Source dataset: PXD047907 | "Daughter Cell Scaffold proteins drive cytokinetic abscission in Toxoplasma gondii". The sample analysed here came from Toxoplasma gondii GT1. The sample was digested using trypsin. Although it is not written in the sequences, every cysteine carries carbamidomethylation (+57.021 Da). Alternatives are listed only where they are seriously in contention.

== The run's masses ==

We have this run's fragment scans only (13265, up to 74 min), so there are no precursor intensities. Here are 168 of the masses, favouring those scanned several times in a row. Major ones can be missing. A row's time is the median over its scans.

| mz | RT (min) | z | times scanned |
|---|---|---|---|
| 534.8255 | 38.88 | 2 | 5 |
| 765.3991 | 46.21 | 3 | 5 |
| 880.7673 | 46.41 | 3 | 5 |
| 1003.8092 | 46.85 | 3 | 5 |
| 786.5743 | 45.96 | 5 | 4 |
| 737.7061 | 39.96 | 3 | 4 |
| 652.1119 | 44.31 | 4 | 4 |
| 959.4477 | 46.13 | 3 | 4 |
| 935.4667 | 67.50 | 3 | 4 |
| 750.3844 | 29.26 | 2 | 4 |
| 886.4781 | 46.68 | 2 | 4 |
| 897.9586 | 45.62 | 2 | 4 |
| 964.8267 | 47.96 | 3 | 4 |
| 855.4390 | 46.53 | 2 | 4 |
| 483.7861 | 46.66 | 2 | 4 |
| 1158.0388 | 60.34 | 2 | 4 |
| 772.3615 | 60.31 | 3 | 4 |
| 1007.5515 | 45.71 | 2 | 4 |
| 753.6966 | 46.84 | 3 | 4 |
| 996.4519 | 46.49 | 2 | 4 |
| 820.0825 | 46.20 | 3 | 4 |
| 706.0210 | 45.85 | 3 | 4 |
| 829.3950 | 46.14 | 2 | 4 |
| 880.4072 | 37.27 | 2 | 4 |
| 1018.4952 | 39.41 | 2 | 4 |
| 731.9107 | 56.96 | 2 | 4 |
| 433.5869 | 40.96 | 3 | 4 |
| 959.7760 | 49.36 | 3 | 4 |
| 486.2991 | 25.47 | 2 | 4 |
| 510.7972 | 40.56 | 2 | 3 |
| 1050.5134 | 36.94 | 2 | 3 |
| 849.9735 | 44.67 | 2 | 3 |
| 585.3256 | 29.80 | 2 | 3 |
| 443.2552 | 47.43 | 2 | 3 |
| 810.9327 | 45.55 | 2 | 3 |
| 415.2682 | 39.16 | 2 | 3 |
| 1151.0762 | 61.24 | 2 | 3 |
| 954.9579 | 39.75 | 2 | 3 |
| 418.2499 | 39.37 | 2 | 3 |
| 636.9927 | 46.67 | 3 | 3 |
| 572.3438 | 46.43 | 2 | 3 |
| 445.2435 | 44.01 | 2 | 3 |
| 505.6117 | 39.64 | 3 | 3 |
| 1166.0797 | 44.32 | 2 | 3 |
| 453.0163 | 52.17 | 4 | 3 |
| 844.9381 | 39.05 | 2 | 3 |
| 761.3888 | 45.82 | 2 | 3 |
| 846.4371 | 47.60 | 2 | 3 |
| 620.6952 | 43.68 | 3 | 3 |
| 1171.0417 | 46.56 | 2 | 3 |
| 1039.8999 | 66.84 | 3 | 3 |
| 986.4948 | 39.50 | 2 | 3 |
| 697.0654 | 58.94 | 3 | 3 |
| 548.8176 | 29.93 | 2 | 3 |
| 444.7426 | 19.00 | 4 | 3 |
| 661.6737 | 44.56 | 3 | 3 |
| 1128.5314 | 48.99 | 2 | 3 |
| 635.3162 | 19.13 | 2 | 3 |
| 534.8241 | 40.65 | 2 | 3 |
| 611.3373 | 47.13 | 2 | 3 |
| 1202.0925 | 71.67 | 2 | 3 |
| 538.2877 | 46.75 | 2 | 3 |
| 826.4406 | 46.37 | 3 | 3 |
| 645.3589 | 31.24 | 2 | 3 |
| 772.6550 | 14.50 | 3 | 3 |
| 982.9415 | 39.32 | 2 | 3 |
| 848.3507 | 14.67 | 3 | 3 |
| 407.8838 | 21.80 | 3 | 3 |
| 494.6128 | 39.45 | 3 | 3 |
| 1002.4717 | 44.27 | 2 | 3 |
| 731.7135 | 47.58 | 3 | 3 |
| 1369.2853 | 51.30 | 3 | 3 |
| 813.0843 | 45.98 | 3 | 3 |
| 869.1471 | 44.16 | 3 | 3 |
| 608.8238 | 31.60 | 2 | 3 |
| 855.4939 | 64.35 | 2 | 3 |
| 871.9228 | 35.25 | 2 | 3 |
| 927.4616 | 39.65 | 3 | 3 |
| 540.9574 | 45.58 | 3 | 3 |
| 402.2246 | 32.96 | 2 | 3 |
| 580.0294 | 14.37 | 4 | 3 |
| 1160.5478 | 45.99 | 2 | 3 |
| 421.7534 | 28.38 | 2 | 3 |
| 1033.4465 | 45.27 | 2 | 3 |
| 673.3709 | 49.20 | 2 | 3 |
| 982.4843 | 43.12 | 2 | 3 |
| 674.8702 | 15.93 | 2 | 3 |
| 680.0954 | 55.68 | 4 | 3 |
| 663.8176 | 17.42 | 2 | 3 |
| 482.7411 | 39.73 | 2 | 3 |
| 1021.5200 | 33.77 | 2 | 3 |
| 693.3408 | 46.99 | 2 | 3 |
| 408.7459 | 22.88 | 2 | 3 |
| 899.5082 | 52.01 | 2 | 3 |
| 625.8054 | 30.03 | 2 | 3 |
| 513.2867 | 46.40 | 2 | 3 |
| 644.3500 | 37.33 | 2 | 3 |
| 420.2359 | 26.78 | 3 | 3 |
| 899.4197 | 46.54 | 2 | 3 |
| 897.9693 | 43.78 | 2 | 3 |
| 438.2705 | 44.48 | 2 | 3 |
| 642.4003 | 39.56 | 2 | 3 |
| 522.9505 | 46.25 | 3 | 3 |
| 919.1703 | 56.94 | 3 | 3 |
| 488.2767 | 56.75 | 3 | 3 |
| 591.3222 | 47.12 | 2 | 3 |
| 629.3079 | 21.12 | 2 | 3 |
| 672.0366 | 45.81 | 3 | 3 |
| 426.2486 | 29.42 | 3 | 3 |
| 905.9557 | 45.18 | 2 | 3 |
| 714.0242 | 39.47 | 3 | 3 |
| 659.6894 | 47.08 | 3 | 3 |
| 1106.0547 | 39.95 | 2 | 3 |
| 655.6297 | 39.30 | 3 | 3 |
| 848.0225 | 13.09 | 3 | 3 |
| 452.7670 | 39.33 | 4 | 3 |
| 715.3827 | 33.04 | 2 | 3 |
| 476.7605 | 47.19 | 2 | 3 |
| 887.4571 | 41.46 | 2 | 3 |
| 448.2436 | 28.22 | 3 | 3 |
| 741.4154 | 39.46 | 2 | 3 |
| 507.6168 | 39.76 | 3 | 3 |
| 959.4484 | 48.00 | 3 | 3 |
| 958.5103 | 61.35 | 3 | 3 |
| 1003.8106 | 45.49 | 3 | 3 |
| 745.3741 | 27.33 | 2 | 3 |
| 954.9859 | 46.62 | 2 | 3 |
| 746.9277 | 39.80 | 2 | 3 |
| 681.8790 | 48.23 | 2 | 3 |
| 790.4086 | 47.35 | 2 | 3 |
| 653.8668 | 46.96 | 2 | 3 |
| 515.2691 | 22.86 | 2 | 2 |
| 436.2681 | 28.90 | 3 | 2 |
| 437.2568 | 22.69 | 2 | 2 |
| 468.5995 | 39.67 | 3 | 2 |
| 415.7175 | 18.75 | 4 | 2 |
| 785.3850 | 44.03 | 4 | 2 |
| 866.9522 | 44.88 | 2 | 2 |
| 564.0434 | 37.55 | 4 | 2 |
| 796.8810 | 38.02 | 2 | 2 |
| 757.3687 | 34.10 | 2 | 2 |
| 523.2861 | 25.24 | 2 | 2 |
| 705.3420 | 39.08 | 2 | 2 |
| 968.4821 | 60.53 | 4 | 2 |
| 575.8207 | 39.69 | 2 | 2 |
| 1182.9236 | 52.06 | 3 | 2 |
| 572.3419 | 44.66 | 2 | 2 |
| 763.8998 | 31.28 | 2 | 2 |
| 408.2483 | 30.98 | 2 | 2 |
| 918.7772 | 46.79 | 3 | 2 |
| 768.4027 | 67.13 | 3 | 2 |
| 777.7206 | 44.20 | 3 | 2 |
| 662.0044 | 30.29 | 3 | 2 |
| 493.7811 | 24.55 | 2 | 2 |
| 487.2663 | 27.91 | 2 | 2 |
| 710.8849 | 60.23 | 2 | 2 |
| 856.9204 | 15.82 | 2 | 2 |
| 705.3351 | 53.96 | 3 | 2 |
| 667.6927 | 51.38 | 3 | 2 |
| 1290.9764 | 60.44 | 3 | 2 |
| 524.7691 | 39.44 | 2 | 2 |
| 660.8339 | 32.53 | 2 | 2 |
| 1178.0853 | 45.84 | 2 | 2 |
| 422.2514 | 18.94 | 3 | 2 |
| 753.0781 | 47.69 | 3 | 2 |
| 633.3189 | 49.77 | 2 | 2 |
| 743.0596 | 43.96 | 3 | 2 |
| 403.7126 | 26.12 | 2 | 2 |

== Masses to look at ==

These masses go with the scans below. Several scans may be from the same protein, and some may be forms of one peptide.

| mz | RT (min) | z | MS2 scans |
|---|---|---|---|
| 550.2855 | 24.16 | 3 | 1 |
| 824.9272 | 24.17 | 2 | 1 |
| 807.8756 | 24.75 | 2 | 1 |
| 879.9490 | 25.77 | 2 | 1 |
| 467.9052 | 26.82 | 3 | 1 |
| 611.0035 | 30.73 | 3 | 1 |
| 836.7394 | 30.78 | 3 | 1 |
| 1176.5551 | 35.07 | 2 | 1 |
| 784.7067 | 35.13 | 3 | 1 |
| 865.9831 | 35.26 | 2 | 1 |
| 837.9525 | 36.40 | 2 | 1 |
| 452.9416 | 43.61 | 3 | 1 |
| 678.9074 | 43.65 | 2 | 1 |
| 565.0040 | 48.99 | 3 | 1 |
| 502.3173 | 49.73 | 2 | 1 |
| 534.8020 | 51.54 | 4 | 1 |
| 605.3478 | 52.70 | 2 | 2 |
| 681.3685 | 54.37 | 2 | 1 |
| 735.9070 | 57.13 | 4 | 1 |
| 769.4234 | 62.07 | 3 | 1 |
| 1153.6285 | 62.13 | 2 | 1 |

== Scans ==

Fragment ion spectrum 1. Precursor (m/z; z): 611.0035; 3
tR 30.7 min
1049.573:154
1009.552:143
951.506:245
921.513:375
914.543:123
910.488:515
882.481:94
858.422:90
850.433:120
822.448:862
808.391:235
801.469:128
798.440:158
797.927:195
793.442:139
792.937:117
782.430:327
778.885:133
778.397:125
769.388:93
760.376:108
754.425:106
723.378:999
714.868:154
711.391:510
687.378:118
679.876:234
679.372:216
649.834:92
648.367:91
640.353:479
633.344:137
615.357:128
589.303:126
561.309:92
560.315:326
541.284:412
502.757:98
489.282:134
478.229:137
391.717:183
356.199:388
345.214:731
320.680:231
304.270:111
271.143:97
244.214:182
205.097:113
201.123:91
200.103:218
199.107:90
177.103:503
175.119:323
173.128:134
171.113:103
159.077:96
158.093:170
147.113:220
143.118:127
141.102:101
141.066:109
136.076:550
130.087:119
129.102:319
Top candidate: RQAANVAAQVVYANSLR
Assignment confidence: 99%
Marked peaks:
* 136.076 = imm Y
* 143.118 = int VA-CO
* 158.093 = y1-NH3
* 171.113 = int VA
* 173.128 = int SL-CO
* 175.119 = y1
* 200.103 = int QA
* 201.123 = int SL
* 271.143 = b5^2+
* 320.680 = b6^2+
* 356.199 = b3
* 391.717 = b8^2+
* 489.282 = y4
* 541.284 = b5
* 560.315 = y5
* 640.353 = b6
* 711.391 = b7
* 723.378 = y6
* 782.430 = b8
* 822.448 = y7
* 910.488 = b9
* 921.513 = y8
* 1009.552 = b10
* 1049.573 = y9

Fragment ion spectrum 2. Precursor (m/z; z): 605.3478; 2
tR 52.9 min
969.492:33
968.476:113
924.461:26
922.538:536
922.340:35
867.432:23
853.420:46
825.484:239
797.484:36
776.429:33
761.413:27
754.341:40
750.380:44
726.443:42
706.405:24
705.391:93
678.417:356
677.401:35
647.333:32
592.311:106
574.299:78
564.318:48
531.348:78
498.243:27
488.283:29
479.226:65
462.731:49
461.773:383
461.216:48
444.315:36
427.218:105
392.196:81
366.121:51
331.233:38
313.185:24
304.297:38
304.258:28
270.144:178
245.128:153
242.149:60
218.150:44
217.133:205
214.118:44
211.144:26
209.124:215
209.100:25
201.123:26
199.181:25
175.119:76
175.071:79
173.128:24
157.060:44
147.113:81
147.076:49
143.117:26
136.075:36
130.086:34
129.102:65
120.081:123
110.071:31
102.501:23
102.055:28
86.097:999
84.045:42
Top candidate: SSLPFFSLLAK
Assignment confidence: 99%
Marked peaks:
* 86.097 = imm L/I
* 120.081 = imm F
* 129.102 = y1-H2O
* 130.086 = y1-NH3
* 147.076 = a2
* 147.113 = y1
* 157.060 = b2-H2O
* 175.071 = b2
* 201.123 = y2-NH3
* 211.144 = int LP
* 217.133 = int PF-CO
* 218.150 = y2
* 245.128 = int PF
* 270.144 = b3-H2O
* 331.233 = y3
* 392.196 = int PFF
* 444.315 = y4
* 461.773 = y8^2+
* 479.226 = int PFFS
* 531.348 = y5
* 592.311 = int PFFSL
* 678.417 = y6
* 705.391 = int PFFSLL
* 825.484 = y7
* 922.538 = y8

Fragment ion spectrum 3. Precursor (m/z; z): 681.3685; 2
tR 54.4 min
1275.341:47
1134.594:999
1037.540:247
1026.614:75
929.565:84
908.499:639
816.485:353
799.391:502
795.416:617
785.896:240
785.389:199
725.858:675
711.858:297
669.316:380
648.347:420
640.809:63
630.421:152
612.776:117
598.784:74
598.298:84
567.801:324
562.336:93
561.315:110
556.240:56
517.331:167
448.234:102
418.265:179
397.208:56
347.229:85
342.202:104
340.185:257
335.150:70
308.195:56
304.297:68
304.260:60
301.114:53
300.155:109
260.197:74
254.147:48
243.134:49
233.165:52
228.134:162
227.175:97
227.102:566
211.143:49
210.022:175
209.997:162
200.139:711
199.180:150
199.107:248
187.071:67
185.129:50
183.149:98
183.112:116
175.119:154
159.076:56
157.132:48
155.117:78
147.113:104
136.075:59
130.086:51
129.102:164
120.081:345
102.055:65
Top candidate: NLPELFSLLCR
Assignment confidence: 99%
Marked peaks:
* 102.055 = imm E
* 120.081 = imm F
* 175.119 = y1
* 183.149 = int LP-CO
* 199.107 = int PE-CO
* 199.180 = int LL-CO
* 200.139 = a2
* 211.143 = int LP
* 227.102 = int PE
* 227.175 = int LL
* 228.134 = b2
* 243.134 = int EL
* 335.150 = y2
* 340.185 = int LPE
* 448.234 = y3
* 561.315 = y4
* 567.801 = y9^2+
* 648.347 = y5
* 795.416 = y6
* 908.499 = y7
* 1037.540 = y8
* 1134.594 = y9

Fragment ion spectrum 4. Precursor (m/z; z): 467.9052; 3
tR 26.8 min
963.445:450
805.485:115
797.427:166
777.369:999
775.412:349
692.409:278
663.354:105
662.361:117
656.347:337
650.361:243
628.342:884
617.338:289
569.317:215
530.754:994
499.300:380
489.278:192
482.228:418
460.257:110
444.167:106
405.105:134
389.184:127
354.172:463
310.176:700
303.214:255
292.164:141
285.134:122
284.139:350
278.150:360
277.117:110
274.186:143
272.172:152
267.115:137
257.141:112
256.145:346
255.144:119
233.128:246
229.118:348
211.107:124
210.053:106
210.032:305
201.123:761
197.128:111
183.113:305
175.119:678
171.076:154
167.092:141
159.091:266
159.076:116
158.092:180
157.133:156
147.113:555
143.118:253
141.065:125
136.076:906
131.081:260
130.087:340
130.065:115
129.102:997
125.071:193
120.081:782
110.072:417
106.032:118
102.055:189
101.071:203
Top candidate: EVIPWCQGEKR
Assignment confidence: 99%
Marked peaks:
* 101.071 = imm Q
* 102.055 = a1
* 158.092 = y1-NH3
* 159.091 = imm W
* 175.119 = y1
* 201.123 = a2
* 211.107 = b2-H2O
* 229.118 = b2
* 303.214 = y2
* 354.172 = y8^3+
* 389.184 = y6^2+
* 444.167 = int PWC
* 482.228 = y7^2+
* 489.278 = y4
* 530.754 = y8^2+
* 617.338 = y5
* 777.369 = y6
* 963.445 = y7

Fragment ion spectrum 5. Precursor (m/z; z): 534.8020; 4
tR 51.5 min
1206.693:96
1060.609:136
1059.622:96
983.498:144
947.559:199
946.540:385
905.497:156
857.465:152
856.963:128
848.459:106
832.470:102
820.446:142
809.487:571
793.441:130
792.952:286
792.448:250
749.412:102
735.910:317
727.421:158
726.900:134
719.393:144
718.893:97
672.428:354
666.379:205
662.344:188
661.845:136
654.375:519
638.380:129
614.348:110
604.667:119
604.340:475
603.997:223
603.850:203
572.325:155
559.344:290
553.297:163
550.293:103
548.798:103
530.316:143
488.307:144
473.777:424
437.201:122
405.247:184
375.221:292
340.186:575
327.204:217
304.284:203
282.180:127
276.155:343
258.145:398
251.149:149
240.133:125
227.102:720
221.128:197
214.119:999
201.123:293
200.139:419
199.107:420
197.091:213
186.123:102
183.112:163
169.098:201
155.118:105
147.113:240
Top candidate: VNLPELYTFLHHLAIVEK
Assignment confidence: 99%
Marked peaks:
* 147.113 = y1
* 186.123 = a2
* 197.091 = b2-NH3
* 199.107 = int PE-CO
* 214.119 = b2
* 227.102 = int PE
* 251.149 = int LH
* 258.145 = y2-H2O
* 276.155 = y2
* 327.204 = b3
* 340.186 = int LPE
* 375.221 = y3
* 405.247 = y7^2+
* 473.777 = y8^2+
* 488.307 = y4
* 530.316 = y9^2+
* 550.293 = b14^3+
* 553.297 = b5
* 559.344 = y5
* 603.850 = y10^2+
* 603.997 = y15^3+
* 654.375 = y11^2+
* 666.379 = b6
* 672.428 = y6
* 726.900 = y12-H2O^2+
* 735.910 = y12^2+
* 792.448 = y13^2+
* 792.952 = y13^2+ M+1
* 809.487 = y7
* 848.459 = y14-NH3^2+
* 856.963 = y14^2+
* 857.465 = y14^2+ M+1
* 905.497 = y15^2+
* 946.540 = y8
* 1059.622 = y9
* 1206.693 = y10

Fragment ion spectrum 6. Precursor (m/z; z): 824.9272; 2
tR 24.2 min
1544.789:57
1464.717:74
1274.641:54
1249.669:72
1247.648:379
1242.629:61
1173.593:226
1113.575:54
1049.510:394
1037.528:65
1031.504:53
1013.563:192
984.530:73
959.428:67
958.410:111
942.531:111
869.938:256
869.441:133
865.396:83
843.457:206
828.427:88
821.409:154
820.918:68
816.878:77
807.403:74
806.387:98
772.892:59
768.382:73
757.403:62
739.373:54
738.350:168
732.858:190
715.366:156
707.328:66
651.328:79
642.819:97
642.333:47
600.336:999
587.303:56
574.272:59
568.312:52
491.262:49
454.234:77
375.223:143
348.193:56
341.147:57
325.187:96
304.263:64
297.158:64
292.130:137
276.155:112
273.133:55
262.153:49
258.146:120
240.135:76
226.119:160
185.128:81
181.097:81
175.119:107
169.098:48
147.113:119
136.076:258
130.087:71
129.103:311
Top candidate: LAYQCAVKDPQVEK
Assignment confidence: 99%
Marked peaks:
* 129.103 = y1-H2O
* 130.087 = y1-NH3
* 136.076 = imm Y
* 147.113 = y1
* 185.128 = b2
* 226.119 = int PQ
* 258.146 = y2-H2O
* 276.155 = y2
* 292.130 = int YQ
* 325.187 = int PQV
* 341.147 = int DPQ
* 348.193 = b3
* 375.223 = y3
* 587.303 = y10^2+
* 600.336 = y5
* 642.333 = y11-H2O^2+
* 642.819 = y11-NH3^2+
* 651.328 = y11^2+
* 707.328 = b6
* 715.366 = y6
* 732.858 = y12^2+
* 768.382 = y13^2+
* 806.387 = b7
* 843.457 = y7
* 942.531 = y8
* 1013.563 = y9
* 1031.504 = b9-H2O
* 1049.510 = b9
* 1173.593 = y10
* 1464.717 = y12

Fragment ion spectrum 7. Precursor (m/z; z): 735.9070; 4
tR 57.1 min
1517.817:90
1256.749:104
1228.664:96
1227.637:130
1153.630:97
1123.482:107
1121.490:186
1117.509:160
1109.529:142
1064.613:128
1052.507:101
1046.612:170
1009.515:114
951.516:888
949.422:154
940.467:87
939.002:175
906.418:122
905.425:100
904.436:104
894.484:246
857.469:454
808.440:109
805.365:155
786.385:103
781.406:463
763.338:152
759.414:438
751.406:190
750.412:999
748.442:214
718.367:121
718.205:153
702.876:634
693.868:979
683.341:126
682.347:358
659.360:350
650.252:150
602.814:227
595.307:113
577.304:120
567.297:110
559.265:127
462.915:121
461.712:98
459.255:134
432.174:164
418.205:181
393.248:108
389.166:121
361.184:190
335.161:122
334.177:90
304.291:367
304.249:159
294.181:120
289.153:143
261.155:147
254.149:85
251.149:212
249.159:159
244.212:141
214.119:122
Top candidate: HLLDRIPGCAALSLPVYIGLVSSDVFK
Assignment confidence: 99%
Marked peaks:
* 251.149 = b2
* 289.153 = y5-H2O^2+
* 294.181 = y2
* 334.177 = int YIG
* 389.166 = int VSSD
* 393.248 = y3
* 567.297 = b10^2+
* 577.304 = y5-H2O
* 595.307 = y5
* 602.814 = b11^2+
* 659.360 = b12^2+
* 682.347 = y6
* 693.868 = b13-H2O^2+
* 702.876 = b13^2+
* 748.442 = b6
* 750.412 = b14-H2O^2+
* 759.414 = b14^2+
* 781.406 = y7
* 857.469 = b16^2+
* 894.484 = y8
* 939.002 = b17^2+
* 951.516 = y9
* 1064.613 = y10
* 1153.630 = y22^2+
* 1517.817 = b14

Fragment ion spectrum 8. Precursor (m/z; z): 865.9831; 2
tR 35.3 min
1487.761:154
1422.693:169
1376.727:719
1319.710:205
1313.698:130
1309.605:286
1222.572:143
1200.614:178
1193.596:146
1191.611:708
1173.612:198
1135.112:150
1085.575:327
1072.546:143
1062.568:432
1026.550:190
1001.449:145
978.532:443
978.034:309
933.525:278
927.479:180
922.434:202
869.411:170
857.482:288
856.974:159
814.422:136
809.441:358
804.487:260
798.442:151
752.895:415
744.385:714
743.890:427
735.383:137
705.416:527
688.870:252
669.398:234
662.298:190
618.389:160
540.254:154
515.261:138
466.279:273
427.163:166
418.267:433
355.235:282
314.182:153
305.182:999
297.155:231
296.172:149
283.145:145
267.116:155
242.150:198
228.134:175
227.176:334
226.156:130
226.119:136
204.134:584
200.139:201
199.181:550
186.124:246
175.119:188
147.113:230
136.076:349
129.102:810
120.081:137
Top candidate: ILQGKEEEVSSLLTGK
Assignment confidence: 99%
Marked peaks:
* 129.102 = y1-H2O
* 147.113 = y1
* 186.124 = y2-H2O
* 199.181 = a2
* 204.134 = y2
* 227.176 = b2
* 242.150 = int LQ
* 305.182 = y3
* 314.182 = int QGK
* 355.235 = b3
* 418.267 = y4
* 618.389 = y6
* 669.398 = b6
* 688.870 = y13^2+
* 705.416 = y7
* 743.890 = y14-H2O^2+
* 744.385 = y14-NH3^2+
* 752.895 = y14^2+
* 798.442 = b7
* 804.487 = y8
* 809.441 = y15^2+
* 856.974 = precursor-H2O^2+
* 857.482 = precursor-H2O^2+ M+1
* 927.479 = b8
* 933.525 = y9
* 1026.550 = b9
* 1062.568 = y10
* 1173.612 = y11-H2O
* 1191.611 = y11
* 1200.614 = b11
* 1313.698 = b12
* 1319.710 = y12
* 1376.727 = y13
* 1487.761 = y14-NH3

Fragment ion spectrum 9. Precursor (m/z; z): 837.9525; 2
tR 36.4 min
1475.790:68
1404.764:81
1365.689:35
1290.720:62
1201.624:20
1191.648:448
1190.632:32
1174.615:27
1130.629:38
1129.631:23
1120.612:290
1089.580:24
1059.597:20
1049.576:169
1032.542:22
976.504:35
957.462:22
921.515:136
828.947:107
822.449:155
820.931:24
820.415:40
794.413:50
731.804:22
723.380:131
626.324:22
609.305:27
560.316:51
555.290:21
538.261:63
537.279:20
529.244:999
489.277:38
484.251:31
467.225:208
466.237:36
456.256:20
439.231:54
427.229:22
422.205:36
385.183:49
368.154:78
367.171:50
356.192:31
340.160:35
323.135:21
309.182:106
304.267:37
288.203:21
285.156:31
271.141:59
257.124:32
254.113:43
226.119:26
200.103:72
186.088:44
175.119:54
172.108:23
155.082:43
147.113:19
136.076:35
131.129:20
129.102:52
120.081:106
Compared with scan 1, this peptide measures about 156.10 Da lighter. Recurring here: scan 1's y1, y4, y5, y6, y7, y8 and y9. Moved by the same mass: that scan's b3 to 200.103 (b2 here), b5 to 385.183 (b4 here), b6 to 484.251 (b5 here), b7 to 555.290 (b6 here), b8 to 626.324 (b7 here).
Top candidate: QAANVAAQVVYANSLR
Assignment confidence: 99%
Marked peaks:
* 136.076 = imm Y
* 172.108 = a2
* 175.119 = y1
* 186.088 = int AN
* 200.103 = b2
* 254.113 = b3-NH3
* 257.124 = int AAN
* 271.141 = b3
* 285.156 = int ANV
* 288.203 = y2
* 356.192 = int AANV
* 367.171 = b4-H2O
* 368.154 = b4-NH3
* 385.183 = b4
* 456.256 = a5
* 466.237 = b5-H2O
* 467.225 = b5-NH3
* 484.251 = b5
* 489.277 = y4
* 537.279 = b6-H2O
* 538.261 = b6-NH3
* 555.290 = b6
* 560.316 = y5
* 609.305 = b7-NH3
* 626.324 = b7
* 723.380 = y6
* 822.449 = y7
* 828.947 = precursor-H2O^2+
* 921.515 = y8
* 1032.542 = y9-NH3
* 1049.576 = y9
* 1120.612 = y10
* 1174.615 = y11-NH3
* 1191.648 = y11
* 1290.720 = y12
* 1404.764 = y13
* 1475.790 = y14

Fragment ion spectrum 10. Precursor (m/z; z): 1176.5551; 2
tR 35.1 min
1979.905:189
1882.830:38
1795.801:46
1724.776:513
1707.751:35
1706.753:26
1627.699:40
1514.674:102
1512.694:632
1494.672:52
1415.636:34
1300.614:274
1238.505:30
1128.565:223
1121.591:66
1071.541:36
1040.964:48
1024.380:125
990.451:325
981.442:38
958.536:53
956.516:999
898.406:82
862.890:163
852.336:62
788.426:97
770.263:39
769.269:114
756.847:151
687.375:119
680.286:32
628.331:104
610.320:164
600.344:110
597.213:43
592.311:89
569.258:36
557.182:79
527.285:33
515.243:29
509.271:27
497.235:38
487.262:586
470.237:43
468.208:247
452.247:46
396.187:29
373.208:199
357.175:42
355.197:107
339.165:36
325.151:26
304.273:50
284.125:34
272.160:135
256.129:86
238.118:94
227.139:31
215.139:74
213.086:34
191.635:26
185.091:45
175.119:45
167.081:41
Top candidate: SALTPSAPDPDGDGDPATSLPSQR
Assignment confidence: 99%
Marked peaks:
* 167.081 = int PS-H2O
* 175.119 = y1
* 185.091 = int PS
* 213.086 = int PD
* 215.139 = int LT
* 238.118 = int PSA-H2O
* 256.129 = int PSA
* 272.160 = b3
* 284.125 = int APD
* 355.197 = b4-H2O
* 357.175 = int TPSA
* 373.208 = b4
* 452.247 = b5-H2O
* 468.208 = int PSAPD
* 470.237 = y4-NH3
* 487.262 = y4
* 557.182 = int PDGDGD
* 597.213 = int PDPDGD
* 600.344 = y5
* 610.320 = b7-H2O
* 628.331 = b7
* 687.375 = y6
* 756.847 = y15^2+
* 788.426 = y7
* 862.890 = y17^2+
* 898.406 = y18^2+
* 956.516 = y9
* 981.442 = y20-H2O^2+
* 990.451 = y20^2+
* 1040.964 = y21^2+
* 1071.541 = y10
* 1128.565 = y11
* 1300.614 = y13
* 1415.636 = y14
* 1494.672 = y15-H2O
* 1512.694 = y15
* 1627.699 = y16
* 1706.753 = y17-H2O
* 1707.751 = y17-NH3
* 1724.776 = y17
* 1795.801 = y18
* 1882.830 = y19
* 1979.905 = y20

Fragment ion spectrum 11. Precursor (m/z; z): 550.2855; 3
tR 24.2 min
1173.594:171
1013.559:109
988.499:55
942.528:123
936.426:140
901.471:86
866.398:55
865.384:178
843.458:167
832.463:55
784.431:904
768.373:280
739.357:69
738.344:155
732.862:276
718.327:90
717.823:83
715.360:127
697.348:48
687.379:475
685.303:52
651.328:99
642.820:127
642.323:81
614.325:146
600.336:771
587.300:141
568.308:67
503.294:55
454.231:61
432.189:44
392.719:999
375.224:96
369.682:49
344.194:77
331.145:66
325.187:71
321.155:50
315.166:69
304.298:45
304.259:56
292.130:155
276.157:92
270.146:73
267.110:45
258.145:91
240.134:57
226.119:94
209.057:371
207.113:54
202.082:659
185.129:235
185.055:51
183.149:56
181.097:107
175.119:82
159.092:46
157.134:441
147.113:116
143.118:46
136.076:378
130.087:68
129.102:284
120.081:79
Same neutral mass as scan 6, in a different charge state and at about the same time. The peaks in common include scan 6's y7, y8, y9, y10, y10^2+, y11^2+, y12^2+ and y13^2+.
Top candidate: LAYQCAVKDPQVEK
Assignment confidence: 99%
Marked peaks:
* 129.102 = y1-H2O
* 130.087 = y1-NH3
* 136.076 = imm Y
* 147.113 = y1
* 157.134 = a2
* 185.129 = b2
* 258.145 = y2-H2O
* 276.157 = y2
* 325.187 = int PQV
* 331.145 = int CAV
* 375.224 = y3
* 454.231 = int PQVE
* 587.300 = y10^2+
* 600.336 = y5
* 642.323 = y11-H2O^2+
* 642.820 = y11-NH3^2+
* 651.328 = y11^2+
* 697.348 = y6-H2O
* 715.360 = y6
* 732.862 = y12^2+
* 768.373 = y13^2+
* 843.458 = y7
* 942.528 = y8
* 1013.559 = y9
* 1173.594 = y10
Probably co-isolated: SNLPPSSIAGR [z=2] - y1 175.119, b2 202.082, b3 315.166, y5 503.294, y7 687.379, y8 784.431

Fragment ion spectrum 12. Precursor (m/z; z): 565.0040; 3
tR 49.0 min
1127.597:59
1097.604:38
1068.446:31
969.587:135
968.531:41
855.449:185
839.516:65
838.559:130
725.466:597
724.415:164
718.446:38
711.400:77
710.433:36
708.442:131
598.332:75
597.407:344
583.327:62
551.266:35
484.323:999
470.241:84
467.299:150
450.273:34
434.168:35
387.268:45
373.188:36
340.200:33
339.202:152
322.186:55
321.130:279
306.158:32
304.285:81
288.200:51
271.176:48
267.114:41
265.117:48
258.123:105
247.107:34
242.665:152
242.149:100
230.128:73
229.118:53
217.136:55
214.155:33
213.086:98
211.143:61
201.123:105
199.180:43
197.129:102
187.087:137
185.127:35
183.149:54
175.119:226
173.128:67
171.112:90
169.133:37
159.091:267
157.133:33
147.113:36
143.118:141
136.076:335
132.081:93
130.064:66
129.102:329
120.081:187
Top candidate: AWKPLQMLQLPVLR
Assignment confidence: 99%
Marked peaks:
* 159.091 = imm W
* 169.133 = int PV-CO
* 175.119 = y1
* 183.149 = int PL-CO
* 197.129 = int PV
* 211.143 = int PL
* 214.155 = int LQ-CO
* 230.128 = a2
* 242.149 = int LQ
* 242.665 = y4^2+
* 258.123 = b2
* 271.176 = y2-NH3
* 288.200 = y2
* 339.202 = int PLQ
* 373.188 = int LQM
* 387.268 = y3
* 467.299 = y4-NH3
* 470.241 = int PLQM
* 484.323 = y4
* 583.327 = int PLQML
* 597.407 = y5
* 708.442 = y6-NH3
* 718.446 = y12^2+
* 724.415 = b6
* 725.466 = y6
* 838.559 = y7
* 855.449 = b7
* 968.531 = b8
* 969.587 = y8

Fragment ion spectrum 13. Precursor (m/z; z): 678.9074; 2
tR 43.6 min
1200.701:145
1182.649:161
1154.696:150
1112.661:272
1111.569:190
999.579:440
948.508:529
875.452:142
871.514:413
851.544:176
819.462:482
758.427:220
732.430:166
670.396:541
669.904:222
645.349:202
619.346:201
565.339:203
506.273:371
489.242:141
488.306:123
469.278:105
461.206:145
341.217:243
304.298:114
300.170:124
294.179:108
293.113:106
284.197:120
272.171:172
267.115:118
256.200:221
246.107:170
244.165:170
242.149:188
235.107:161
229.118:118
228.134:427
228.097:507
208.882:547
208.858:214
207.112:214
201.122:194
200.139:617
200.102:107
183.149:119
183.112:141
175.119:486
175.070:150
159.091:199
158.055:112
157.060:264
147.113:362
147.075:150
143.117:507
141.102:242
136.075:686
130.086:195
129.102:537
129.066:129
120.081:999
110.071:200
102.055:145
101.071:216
Top candidate: NLLQLLRPFSR
Assignment confidence: 99%
Marked peaks:
* 101.071 = imm Q
* 120.081 = imm F
* 175.119 = y1
* 200.139 = a2
* 228.134 = b2
* 341.217 = b3
* 469.278 = b4
* 489.242 = y4-NH3
* 506.273 = y4
* 565.339 = y9^2+
* 645.349 = y5-NH3
* 669.904 = precursor-H2O^2+
* 670.396 = precursor-NH3^2+
* 758.427 = y6-NH3
* 851.544 = b7
* 871.514 = y7-NH3
* 999.579 = y8-NH3
* 1112.661 = y9-NH3

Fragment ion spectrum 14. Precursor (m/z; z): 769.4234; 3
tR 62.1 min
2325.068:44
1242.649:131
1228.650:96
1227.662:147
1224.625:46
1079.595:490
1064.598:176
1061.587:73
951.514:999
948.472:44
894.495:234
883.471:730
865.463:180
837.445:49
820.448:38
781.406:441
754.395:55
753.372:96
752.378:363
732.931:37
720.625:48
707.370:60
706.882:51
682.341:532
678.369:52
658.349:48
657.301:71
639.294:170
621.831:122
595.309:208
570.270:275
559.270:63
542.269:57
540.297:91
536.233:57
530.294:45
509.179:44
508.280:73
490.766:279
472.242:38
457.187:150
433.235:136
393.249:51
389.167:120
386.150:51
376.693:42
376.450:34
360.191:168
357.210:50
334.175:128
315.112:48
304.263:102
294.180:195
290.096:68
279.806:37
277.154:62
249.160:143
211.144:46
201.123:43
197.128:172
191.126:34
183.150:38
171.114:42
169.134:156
Against scan 7, the neutral mass is about 634.35 Da lighter. Shared peaks include that scan's y2, y3, y5, y6, y7, y8, y9 and y10. Shifted by that mass: that scan's b14 to 883.471 (b9 here).
Top candidate: IPGCAALSLPVYIGLVSSDVFK
Assignment confidence: 90%
Could also be: IPGCAASLLPVYIGLVSSDVFK (5%)
Two adjacent residues could be the other way round.
Marked peaks for the leading candidate:
* 171.114 = int IG
* 183.150 = a2
* 197.128 = y3^2+
* 201.123 = int LS
* 211.144 = b2
* 277.154 = y2-NH3
* 290.096 = int SSD
* 294.180 = y2
* 315.112 = int PGC
* 334.175 = int YIG
* 360.191 = int PVY
* 386.150 = int PGCA
* 389.167 = int VSSD
* 393.249 = y3
* 457.187 = int PGCAA
* 508.280 = y4
* 530.294 = int PVYIG
* 570.270 = b6
* 595.309 = y5
* 682.341 = y6
* 752.378 = b8-H2O
* 781.406 = y7
* 865.463 = b9-H2O
* 883.471 = b9
* 894.495 = y8
* 951.514 = y9
* 1061.587 = b11-H2O
* 1064.598 = y10
* 1079.595 = b11
* 1227.662 = y11
* 1242.649 = b12

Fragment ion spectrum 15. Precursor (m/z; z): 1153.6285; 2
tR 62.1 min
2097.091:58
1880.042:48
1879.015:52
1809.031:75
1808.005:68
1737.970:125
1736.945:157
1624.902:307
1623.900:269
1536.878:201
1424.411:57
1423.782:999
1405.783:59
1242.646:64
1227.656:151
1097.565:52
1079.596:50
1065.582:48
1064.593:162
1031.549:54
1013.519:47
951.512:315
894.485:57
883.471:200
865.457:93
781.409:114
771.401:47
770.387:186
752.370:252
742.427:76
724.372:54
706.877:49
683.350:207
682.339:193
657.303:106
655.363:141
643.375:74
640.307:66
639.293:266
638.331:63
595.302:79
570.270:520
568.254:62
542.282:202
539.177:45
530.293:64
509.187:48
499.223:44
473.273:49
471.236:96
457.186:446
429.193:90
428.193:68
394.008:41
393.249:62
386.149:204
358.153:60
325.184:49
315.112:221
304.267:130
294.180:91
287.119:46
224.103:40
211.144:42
Same neutral mass as scan 14, at another charge and at about the same time. Recurring here: scan 14's y3, y5, y6, y7, y8, y9, y10 and y11.
Top candidate: IPGCAALSLPVYIGLVSSDVFK
Assignment confidence: 98%
Marked peaks:
* 211.144 = b2
* 294.180 = y2
* 315.112 = int PGC
* 386.149 = int PGCA
* 393.249 = y3
* 428.193 = b4
* 457.186 = int PGCAA
* 473.273 = int LPVY
* 530.293 = int PVYIG
* 570.270 = b6
* 595.302 = y5
* 643.375 = int PVYIGL
* 655.363 = y12-NH3^2+
* 682.339 = y6
* 683.350 = b7
* 752.370 = b8-H2O
* 770.387 = b8
* 781.409 = y7
* 865.457 = b9-H2O
* 883.471 = b9
* 894.485 = y8
* 951.512 = y9
* 1064.593 = y10
* 1079.596 = b11
* 1227.656 = y11
* 1242.646 = b12
* 1405.783 = y13-H2O
* 1423.782 = y13
* 1536.878 = y14
* 1623.900 = y15
* 1624.902 = b16
* 1808.005 = y17

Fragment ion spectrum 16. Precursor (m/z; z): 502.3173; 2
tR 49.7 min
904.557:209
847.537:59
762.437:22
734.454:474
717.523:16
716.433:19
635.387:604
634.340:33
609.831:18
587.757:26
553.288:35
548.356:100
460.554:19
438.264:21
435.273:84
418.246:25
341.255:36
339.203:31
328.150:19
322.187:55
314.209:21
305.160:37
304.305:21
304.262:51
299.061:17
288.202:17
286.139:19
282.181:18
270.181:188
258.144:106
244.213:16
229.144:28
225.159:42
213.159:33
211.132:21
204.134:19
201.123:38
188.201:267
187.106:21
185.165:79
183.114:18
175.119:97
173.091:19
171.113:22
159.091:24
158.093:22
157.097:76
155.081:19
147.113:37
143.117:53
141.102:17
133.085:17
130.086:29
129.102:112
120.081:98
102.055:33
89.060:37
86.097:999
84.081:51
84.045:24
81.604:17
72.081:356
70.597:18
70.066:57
Top candidate: VGIVSLLFR
Assignment confidence: 99%
Marked peaks:
* 72.081 = imm V
* 86.097 = imm L/I
* 120.081 = imm F
* 129.102 = a2
* 143.117 = int GI-CO
* 157.097 = b2
* 158.093 = y1-NH3
* 171.113 = int GI
* 175.119 = y1
* 183.114 = int SL-H2O
* 185.165 = int IV-CO
* 187.106 = int VS
* 201.123 = int SL
* 213.159 = int IV
* 270.181 = b3
* 305.160 = y2-NH3
* 314.209 = int SLL
* 322.187 = y2
* 418.246 = y3-NH3
* 435.273 = y3
* 548.356 = y4
* 635.387 = y5
* 734.454 = y6
* 847.537 = y7
* 904.557 = y8

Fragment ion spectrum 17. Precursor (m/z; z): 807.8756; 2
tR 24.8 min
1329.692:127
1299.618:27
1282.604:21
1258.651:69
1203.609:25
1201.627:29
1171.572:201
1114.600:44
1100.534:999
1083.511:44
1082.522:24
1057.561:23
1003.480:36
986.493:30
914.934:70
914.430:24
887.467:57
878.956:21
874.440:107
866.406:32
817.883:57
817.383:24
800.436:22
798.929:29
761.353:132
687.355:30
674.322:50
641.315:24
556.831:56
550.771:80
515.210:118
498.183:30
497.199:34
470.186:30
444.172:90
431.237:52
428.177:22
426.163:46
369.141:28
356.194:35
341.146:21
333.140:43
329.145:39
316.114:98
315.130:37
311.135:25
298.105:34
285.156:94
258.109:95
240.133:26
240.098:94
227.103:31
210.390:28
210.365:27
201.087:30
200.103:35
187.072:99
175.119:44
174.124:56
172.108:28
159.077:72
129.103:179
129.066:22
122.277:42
Top candidate: DAEQAPELSNENAAR
Assignment confidence: 99%
Marked peaks:
* 159.077 = a2
* 172.108 = int QA-CO
* 175.119 = y1
* 187.072 = b2
* 200.103 = int QA
* 201.087 = int AE
* 227.103 = int PE
* 240.098 = int EQ-H2O
* 258.109 = int EQ
* 298.105 = b3-H2O
* 311.135 = int AEQ-H2O
* 315.130 = int ENA
* 316.114 = b3
* 329.145 = int AEQ
* 426.163 = b4-H2O
* 431.237 = y4
* 444.172 = b4
* 497.199 = b5-H2O
* 498.183 = b5-NH3
* 515.210 = b5
* 550.771 = y10^2+
* 641.315 = y12-H2O^2+
* 674.322 = y6
* 761.353 = y7
* 874.440 = y8
* 1003.480 = y9
* 1082.522 = y10-H2O
* 1083.511 = y10-NH3
* 1100.534 = y10
* 1171.572 = y11
* 1282.604 = y12-NH3
* 1299.618 = y12

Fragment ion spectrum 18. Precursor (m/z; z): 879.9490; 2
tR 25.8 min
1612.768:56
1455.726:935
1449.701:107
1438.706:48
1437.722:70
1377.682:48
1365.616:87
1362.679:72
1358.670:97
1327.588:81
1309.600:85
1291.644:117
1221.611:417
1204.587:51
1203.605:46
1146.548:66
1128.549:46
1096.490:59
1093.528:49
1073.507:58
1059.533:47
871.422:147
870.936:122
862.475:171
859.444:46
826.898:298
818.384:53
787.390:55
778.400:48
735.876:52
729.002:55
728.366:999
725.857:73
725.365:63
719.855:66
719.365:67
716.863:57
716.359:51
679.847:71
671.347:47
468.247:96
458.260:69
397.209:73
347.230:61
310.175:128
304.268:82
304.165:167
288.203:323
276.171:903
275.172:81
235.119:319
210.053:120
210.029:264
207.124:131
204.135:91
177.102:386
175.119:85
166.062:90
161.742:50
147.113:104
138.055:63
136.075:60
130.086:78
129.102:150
Top candidate: none found

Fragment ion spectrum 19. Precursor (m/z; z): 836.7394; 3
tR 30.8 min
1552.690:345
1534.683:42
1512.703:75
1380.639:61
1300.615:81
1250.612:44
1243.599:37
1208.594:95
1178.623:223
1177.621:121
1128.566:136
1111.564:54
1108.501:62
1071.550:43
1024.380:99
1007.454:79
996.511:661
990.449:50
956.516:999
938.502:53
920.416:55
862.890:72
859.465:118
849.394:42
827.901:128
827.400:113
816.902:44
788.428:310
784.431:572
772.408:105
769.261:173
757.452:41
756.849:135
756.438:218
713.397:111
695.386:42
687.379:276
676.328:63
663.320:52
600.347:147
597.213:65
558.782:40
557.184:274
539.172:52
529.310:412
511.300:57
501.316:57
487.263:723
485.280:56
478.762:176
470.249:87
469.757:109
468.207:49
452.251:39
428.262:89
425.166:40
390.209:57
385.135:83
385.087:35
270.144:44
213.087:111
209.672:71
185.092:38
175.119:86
Relative to scan 10, this peptide measures about 156.10 Da heavier. Shared peaks include scan 10's y9, y10, y11, y13, y15, y15^2+, y17^2+ and y20^2+. Moved by the same mass: that scan's b3 to 428.262 (b4 here), b4 to 529.310 (b5 here), b7 to 784.431 (b8 here).
Top candidate: RSALTPSAPDPDGDGDPATSLPSQR
Assignment confidence: 99%
Marked peaks:
* 175.119 = y1
* 185.092 = int PS
* 213.087 = int PD
* 270.144 = int PAT
* 385.135 = int DPDG
* 390.209 = y3
* 425.166 = int PDPD
* 428.262 = b4
* 468.207 = int PSAPD
* 469.757 = y9-H2O^2+
* 470.249 = y9-NH3^2+
* 478.762 = y9^2+
* 487.263 = y4
* 501.316 = a5
* 511.300 = b5-H2O
* 529.310 = b5
* 557.184 = int PDGDGD
* 597.213 = int PDPDGD
* 600.347 = y5
* 687.379 = y6
* 695.386 = b7-H2O
* 713.397 = b7
* 756.438 = a8
* 756.849 = y15^2+
* 784.431 = b8
* 788.428 = y7
* 859.465 = y8
* 862.890 = y17^2+
* 938.502 = y9-H2O
* 956.516 = y9
* 990.449 = y20^2+
* 996.511 = b10
* 1071.550 = y10
* 1128.566 = y11
* 1208.594 = b12
* 1243.599 = y12
* 1300.615 = y13
* 1380.639 = b14
* 1512.703 = y15
* 1534.683 = b16-H2O
* 1552.690 = b16

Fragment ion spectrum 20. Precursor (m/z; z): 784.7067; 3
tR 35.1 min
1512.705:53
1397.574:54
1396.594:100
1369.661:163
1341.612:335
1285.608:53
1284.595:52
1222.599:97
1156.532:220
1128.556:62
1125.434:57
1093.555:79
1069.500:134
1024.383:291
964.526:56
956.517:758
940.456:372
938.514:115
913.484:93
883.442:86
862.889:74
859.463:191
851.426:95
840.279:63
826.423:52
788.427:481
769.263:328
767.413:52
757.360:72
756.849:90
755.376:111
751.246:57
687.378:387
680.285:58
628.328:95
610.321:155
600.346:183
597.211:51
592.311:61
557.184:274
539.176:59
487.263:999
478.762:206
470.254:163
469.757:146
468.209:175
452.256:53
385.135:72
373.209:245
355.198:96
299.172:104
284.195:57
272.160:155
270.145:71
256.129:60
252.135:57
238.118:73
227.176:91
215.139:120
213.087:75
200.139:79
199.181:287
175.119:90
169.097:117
Same neutral mass as scan 10, in a different charge state and at about the same time. The peaks in common include that scan's y5, y6, y7, y9, y11, y15, y15^2+ and y17^2+.
Top candidate: SALTPSAPDPDGDGDPATSLPSQR
Assignment confidence: 99%
Marked peaks:
* 169.097 = int AP
* 175.119 = y1
* 213.087 = int PD
* 215.139 = int LT
* 238.118 = int PSA-H2O
* 252.135 = int PAT-H2O
* 256.129 = int PSA
* 270.145 = int PAT
* 272.160 = b3
* 355.198 = b4-H2O
* 373.209 = b4
* 385.135 = int DPDG
* 468.209 = int PSAPD
* 469.757 = y9-H2O^2+
* 470.254 = y9-H2O^2+ M+1
* 478.762 = y9^2+
* 487.263 = y4
* 557.184 = int PDGDGD
* 597.211 = int PDPDGD
* 600.346 = y5
* 610.321 = b7-H2O
* 628.328 = b7
* 687.378 = y6
* 756.849 = y15^2+
* 788.427 = y7
* 859.463 = y8
* 862.889 = y17^2+
* 938.514 = y9-H2O
* 956.517 = y9
* 1128.556 = y11
* 1396.594 = b15
* 1512.705 = y15
Probably co-isolated: LIGGASEGGASCFTLK [z=2] - b2 227.176, b3 284.195, y6 755.376, y9 940.456, y10 1069.500, y11 1156.532, y13 1284.595, y14 1341.612

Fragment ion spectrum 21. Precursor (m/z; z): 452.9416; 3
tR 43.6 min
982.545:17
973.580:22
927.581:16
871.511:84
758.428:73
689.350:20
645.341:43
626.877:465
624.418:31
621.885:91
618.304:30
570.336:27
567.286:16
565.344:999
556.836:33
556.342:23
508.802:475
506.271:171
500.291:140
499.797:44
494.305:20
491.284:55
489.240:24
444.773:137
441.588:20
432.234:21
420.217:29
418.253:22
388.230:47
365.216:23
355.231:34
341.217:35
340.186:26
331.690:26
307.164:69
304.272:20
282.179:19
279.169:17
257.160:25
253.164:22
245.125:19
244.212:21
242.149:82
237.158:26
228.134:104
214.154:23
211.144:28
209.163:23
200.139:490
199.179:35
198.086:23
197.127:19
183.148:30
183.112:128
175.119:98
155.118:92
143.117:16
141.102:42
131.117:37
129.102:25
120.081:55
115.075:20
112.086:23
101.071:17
Same neutral mass as scan 13, at another charge and at about the same time. The peaks in common include that scan's b2, b3, y1, y4 and y9^2+.
Top candidate: NLLQLLRPFSR
Assignment confidence: 99%
Marked peaks:
* 101.071 = imm Q
* 112.086 = imm R-NH3
* 120.081 = imm F
* 175.119 = y1
* 200.139 = a2
* 214.154 = int LQ-CO
* 228.134 = b2
* 242.149 = int LQ
* 245.125 = y2-NH3
* 331.690 = y5^2+
* 341.217 = b3
* 355.231 = int LLQ
* 388.230 = y6^2+
* 444.773 = y7^2+
* 489.240 = y4-NH3
* 499.797 = y8-H2O^2+
* 500.291 = y8-NH3^2+
* 506.271 = y4
* 508.802 = y8^2+
* 556.342 = y9-H2O^2+
* 556.836 = y9-NH3^2+
* 565.344 = y9^2+
* 621.885 = y10^2+
* 645.341 = y5-NH3
* 758.428 = y6-NH3
* 871.511 = y7-NH3

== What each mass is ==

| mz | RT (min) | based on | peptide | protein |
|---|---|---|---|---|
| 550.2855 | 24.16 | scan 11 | LAYQCAVKDPQVEK | PCI domain-containing protein (A0A125YTC9) |
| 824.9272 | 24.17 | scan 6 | LAYQCAVKDPQVEK | PCI domain-containing protein (A0A125YTC9) |
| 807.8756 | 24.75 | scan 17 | DAEQAPELSNENAAR | Putative 5'-3' exoribonuclease (S7UGZ8) |
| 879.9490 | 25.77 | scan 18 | unlabelled | - |
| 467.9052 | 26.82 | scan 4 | EVIPWCQGEKR | PCI domain-containing protein (A0A125YTC9) |
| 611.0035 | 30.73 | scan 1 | RQAANVAAQVVYANSLR | Rhoptry protein ROP13 (A0A125YQ57) |
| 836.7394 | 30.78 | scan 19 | RSALTPSAPDPDGDGDPATSLPSQR | Rhoptry protein ROP13 (A0A125YQ57) |
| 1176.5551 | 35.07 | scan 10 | SALTPSAPDPDGDGDPATSLPSQR | Rhoptry protein ROP13 (A0A125YQ57) |
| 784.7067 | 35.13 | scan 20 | SALTPSAPDPDGDGDPATSLPSQR | Rhoptry protein ROP13 (A0A125YQ57) |
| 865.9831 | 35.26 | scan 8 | ILQGKEEEVSSLLTGK | PCI domain-containing protein (A0A125YTC9) |
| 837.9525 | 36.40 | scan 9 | QAANVAAQVVYANSLR | Rhoptry protein ROP13 (A0A125YQ57) |
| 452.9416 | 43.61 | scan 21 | NLLQLLRPFSR | PCI domain-containing protein (A0A125YTC9) |
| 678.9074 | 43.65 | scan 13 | NLLQLLRPFSR | PCI domain-containing protein (A0A125YTC9) |
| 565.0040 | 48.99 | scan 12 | AWKPLQMLQLPVLR | Putative 5'-3' exoribonuclease (S7UGZ8) |
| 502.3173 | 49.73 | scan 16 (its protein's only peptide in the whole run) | VGIVSLLFR | PP-loop domain-containing protein (S7UIK8) (rests on one peptide) |
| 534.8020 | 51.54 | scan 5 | VNLPELYTFLHHLAIVEK | Putative 5'-3' exoribonuclease (S7UGZ8) |
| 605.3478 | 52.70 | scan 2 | SSLPFFSLLAK | PCI domain-containing protein (A0A125YTC9) |
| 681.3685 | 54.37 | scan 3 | NLPELFSLLCR | Putative beta-tubulin cofactor D (S7UKY2) |
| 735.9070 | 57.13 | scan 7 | HLLDRIPGCAALSLPVYIGLVSSDVFK | Rhoptry protein ROP13 (A0A125YQ57) |
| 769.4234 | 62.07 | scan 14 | IPGCAALSLPVYIGLVSSDVFK | Rhoptry protein ROP13 (A0A125YQ57) |
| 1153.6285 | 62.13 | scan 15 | IPGCAALSLPVYIGLVSSDVFK | Rhoptry protein ROP13 (A0A125YQ57) |

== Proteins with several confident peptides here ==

- Scans 1, 7, 9, 10, 14, 15, 19 and 20: 6 peptides of Rhoptry protein ROP13 (TGGT1_312270, A0A125YQ57). These scans cover residues 114-138, 220-246 and 382-398 of its 400 residues.
- Scans 2, 4, 6, 8, 11, 13 and 21: 5 peptides of PCI domain-containing protein (TGGT1_227960, A0A125YTC9). These scans cover residues 57-70, 111-121, 151-161, 324-339 and 418-428 of its 506 residues.
- Scans 5, 12 and 17: 3 peptides of Putative 5'-3' exoribonuclease (TGGT1_305780, S7UGZ8). These scans cover residues 346-359, 435-452 and 502-516 of its 1239 residues.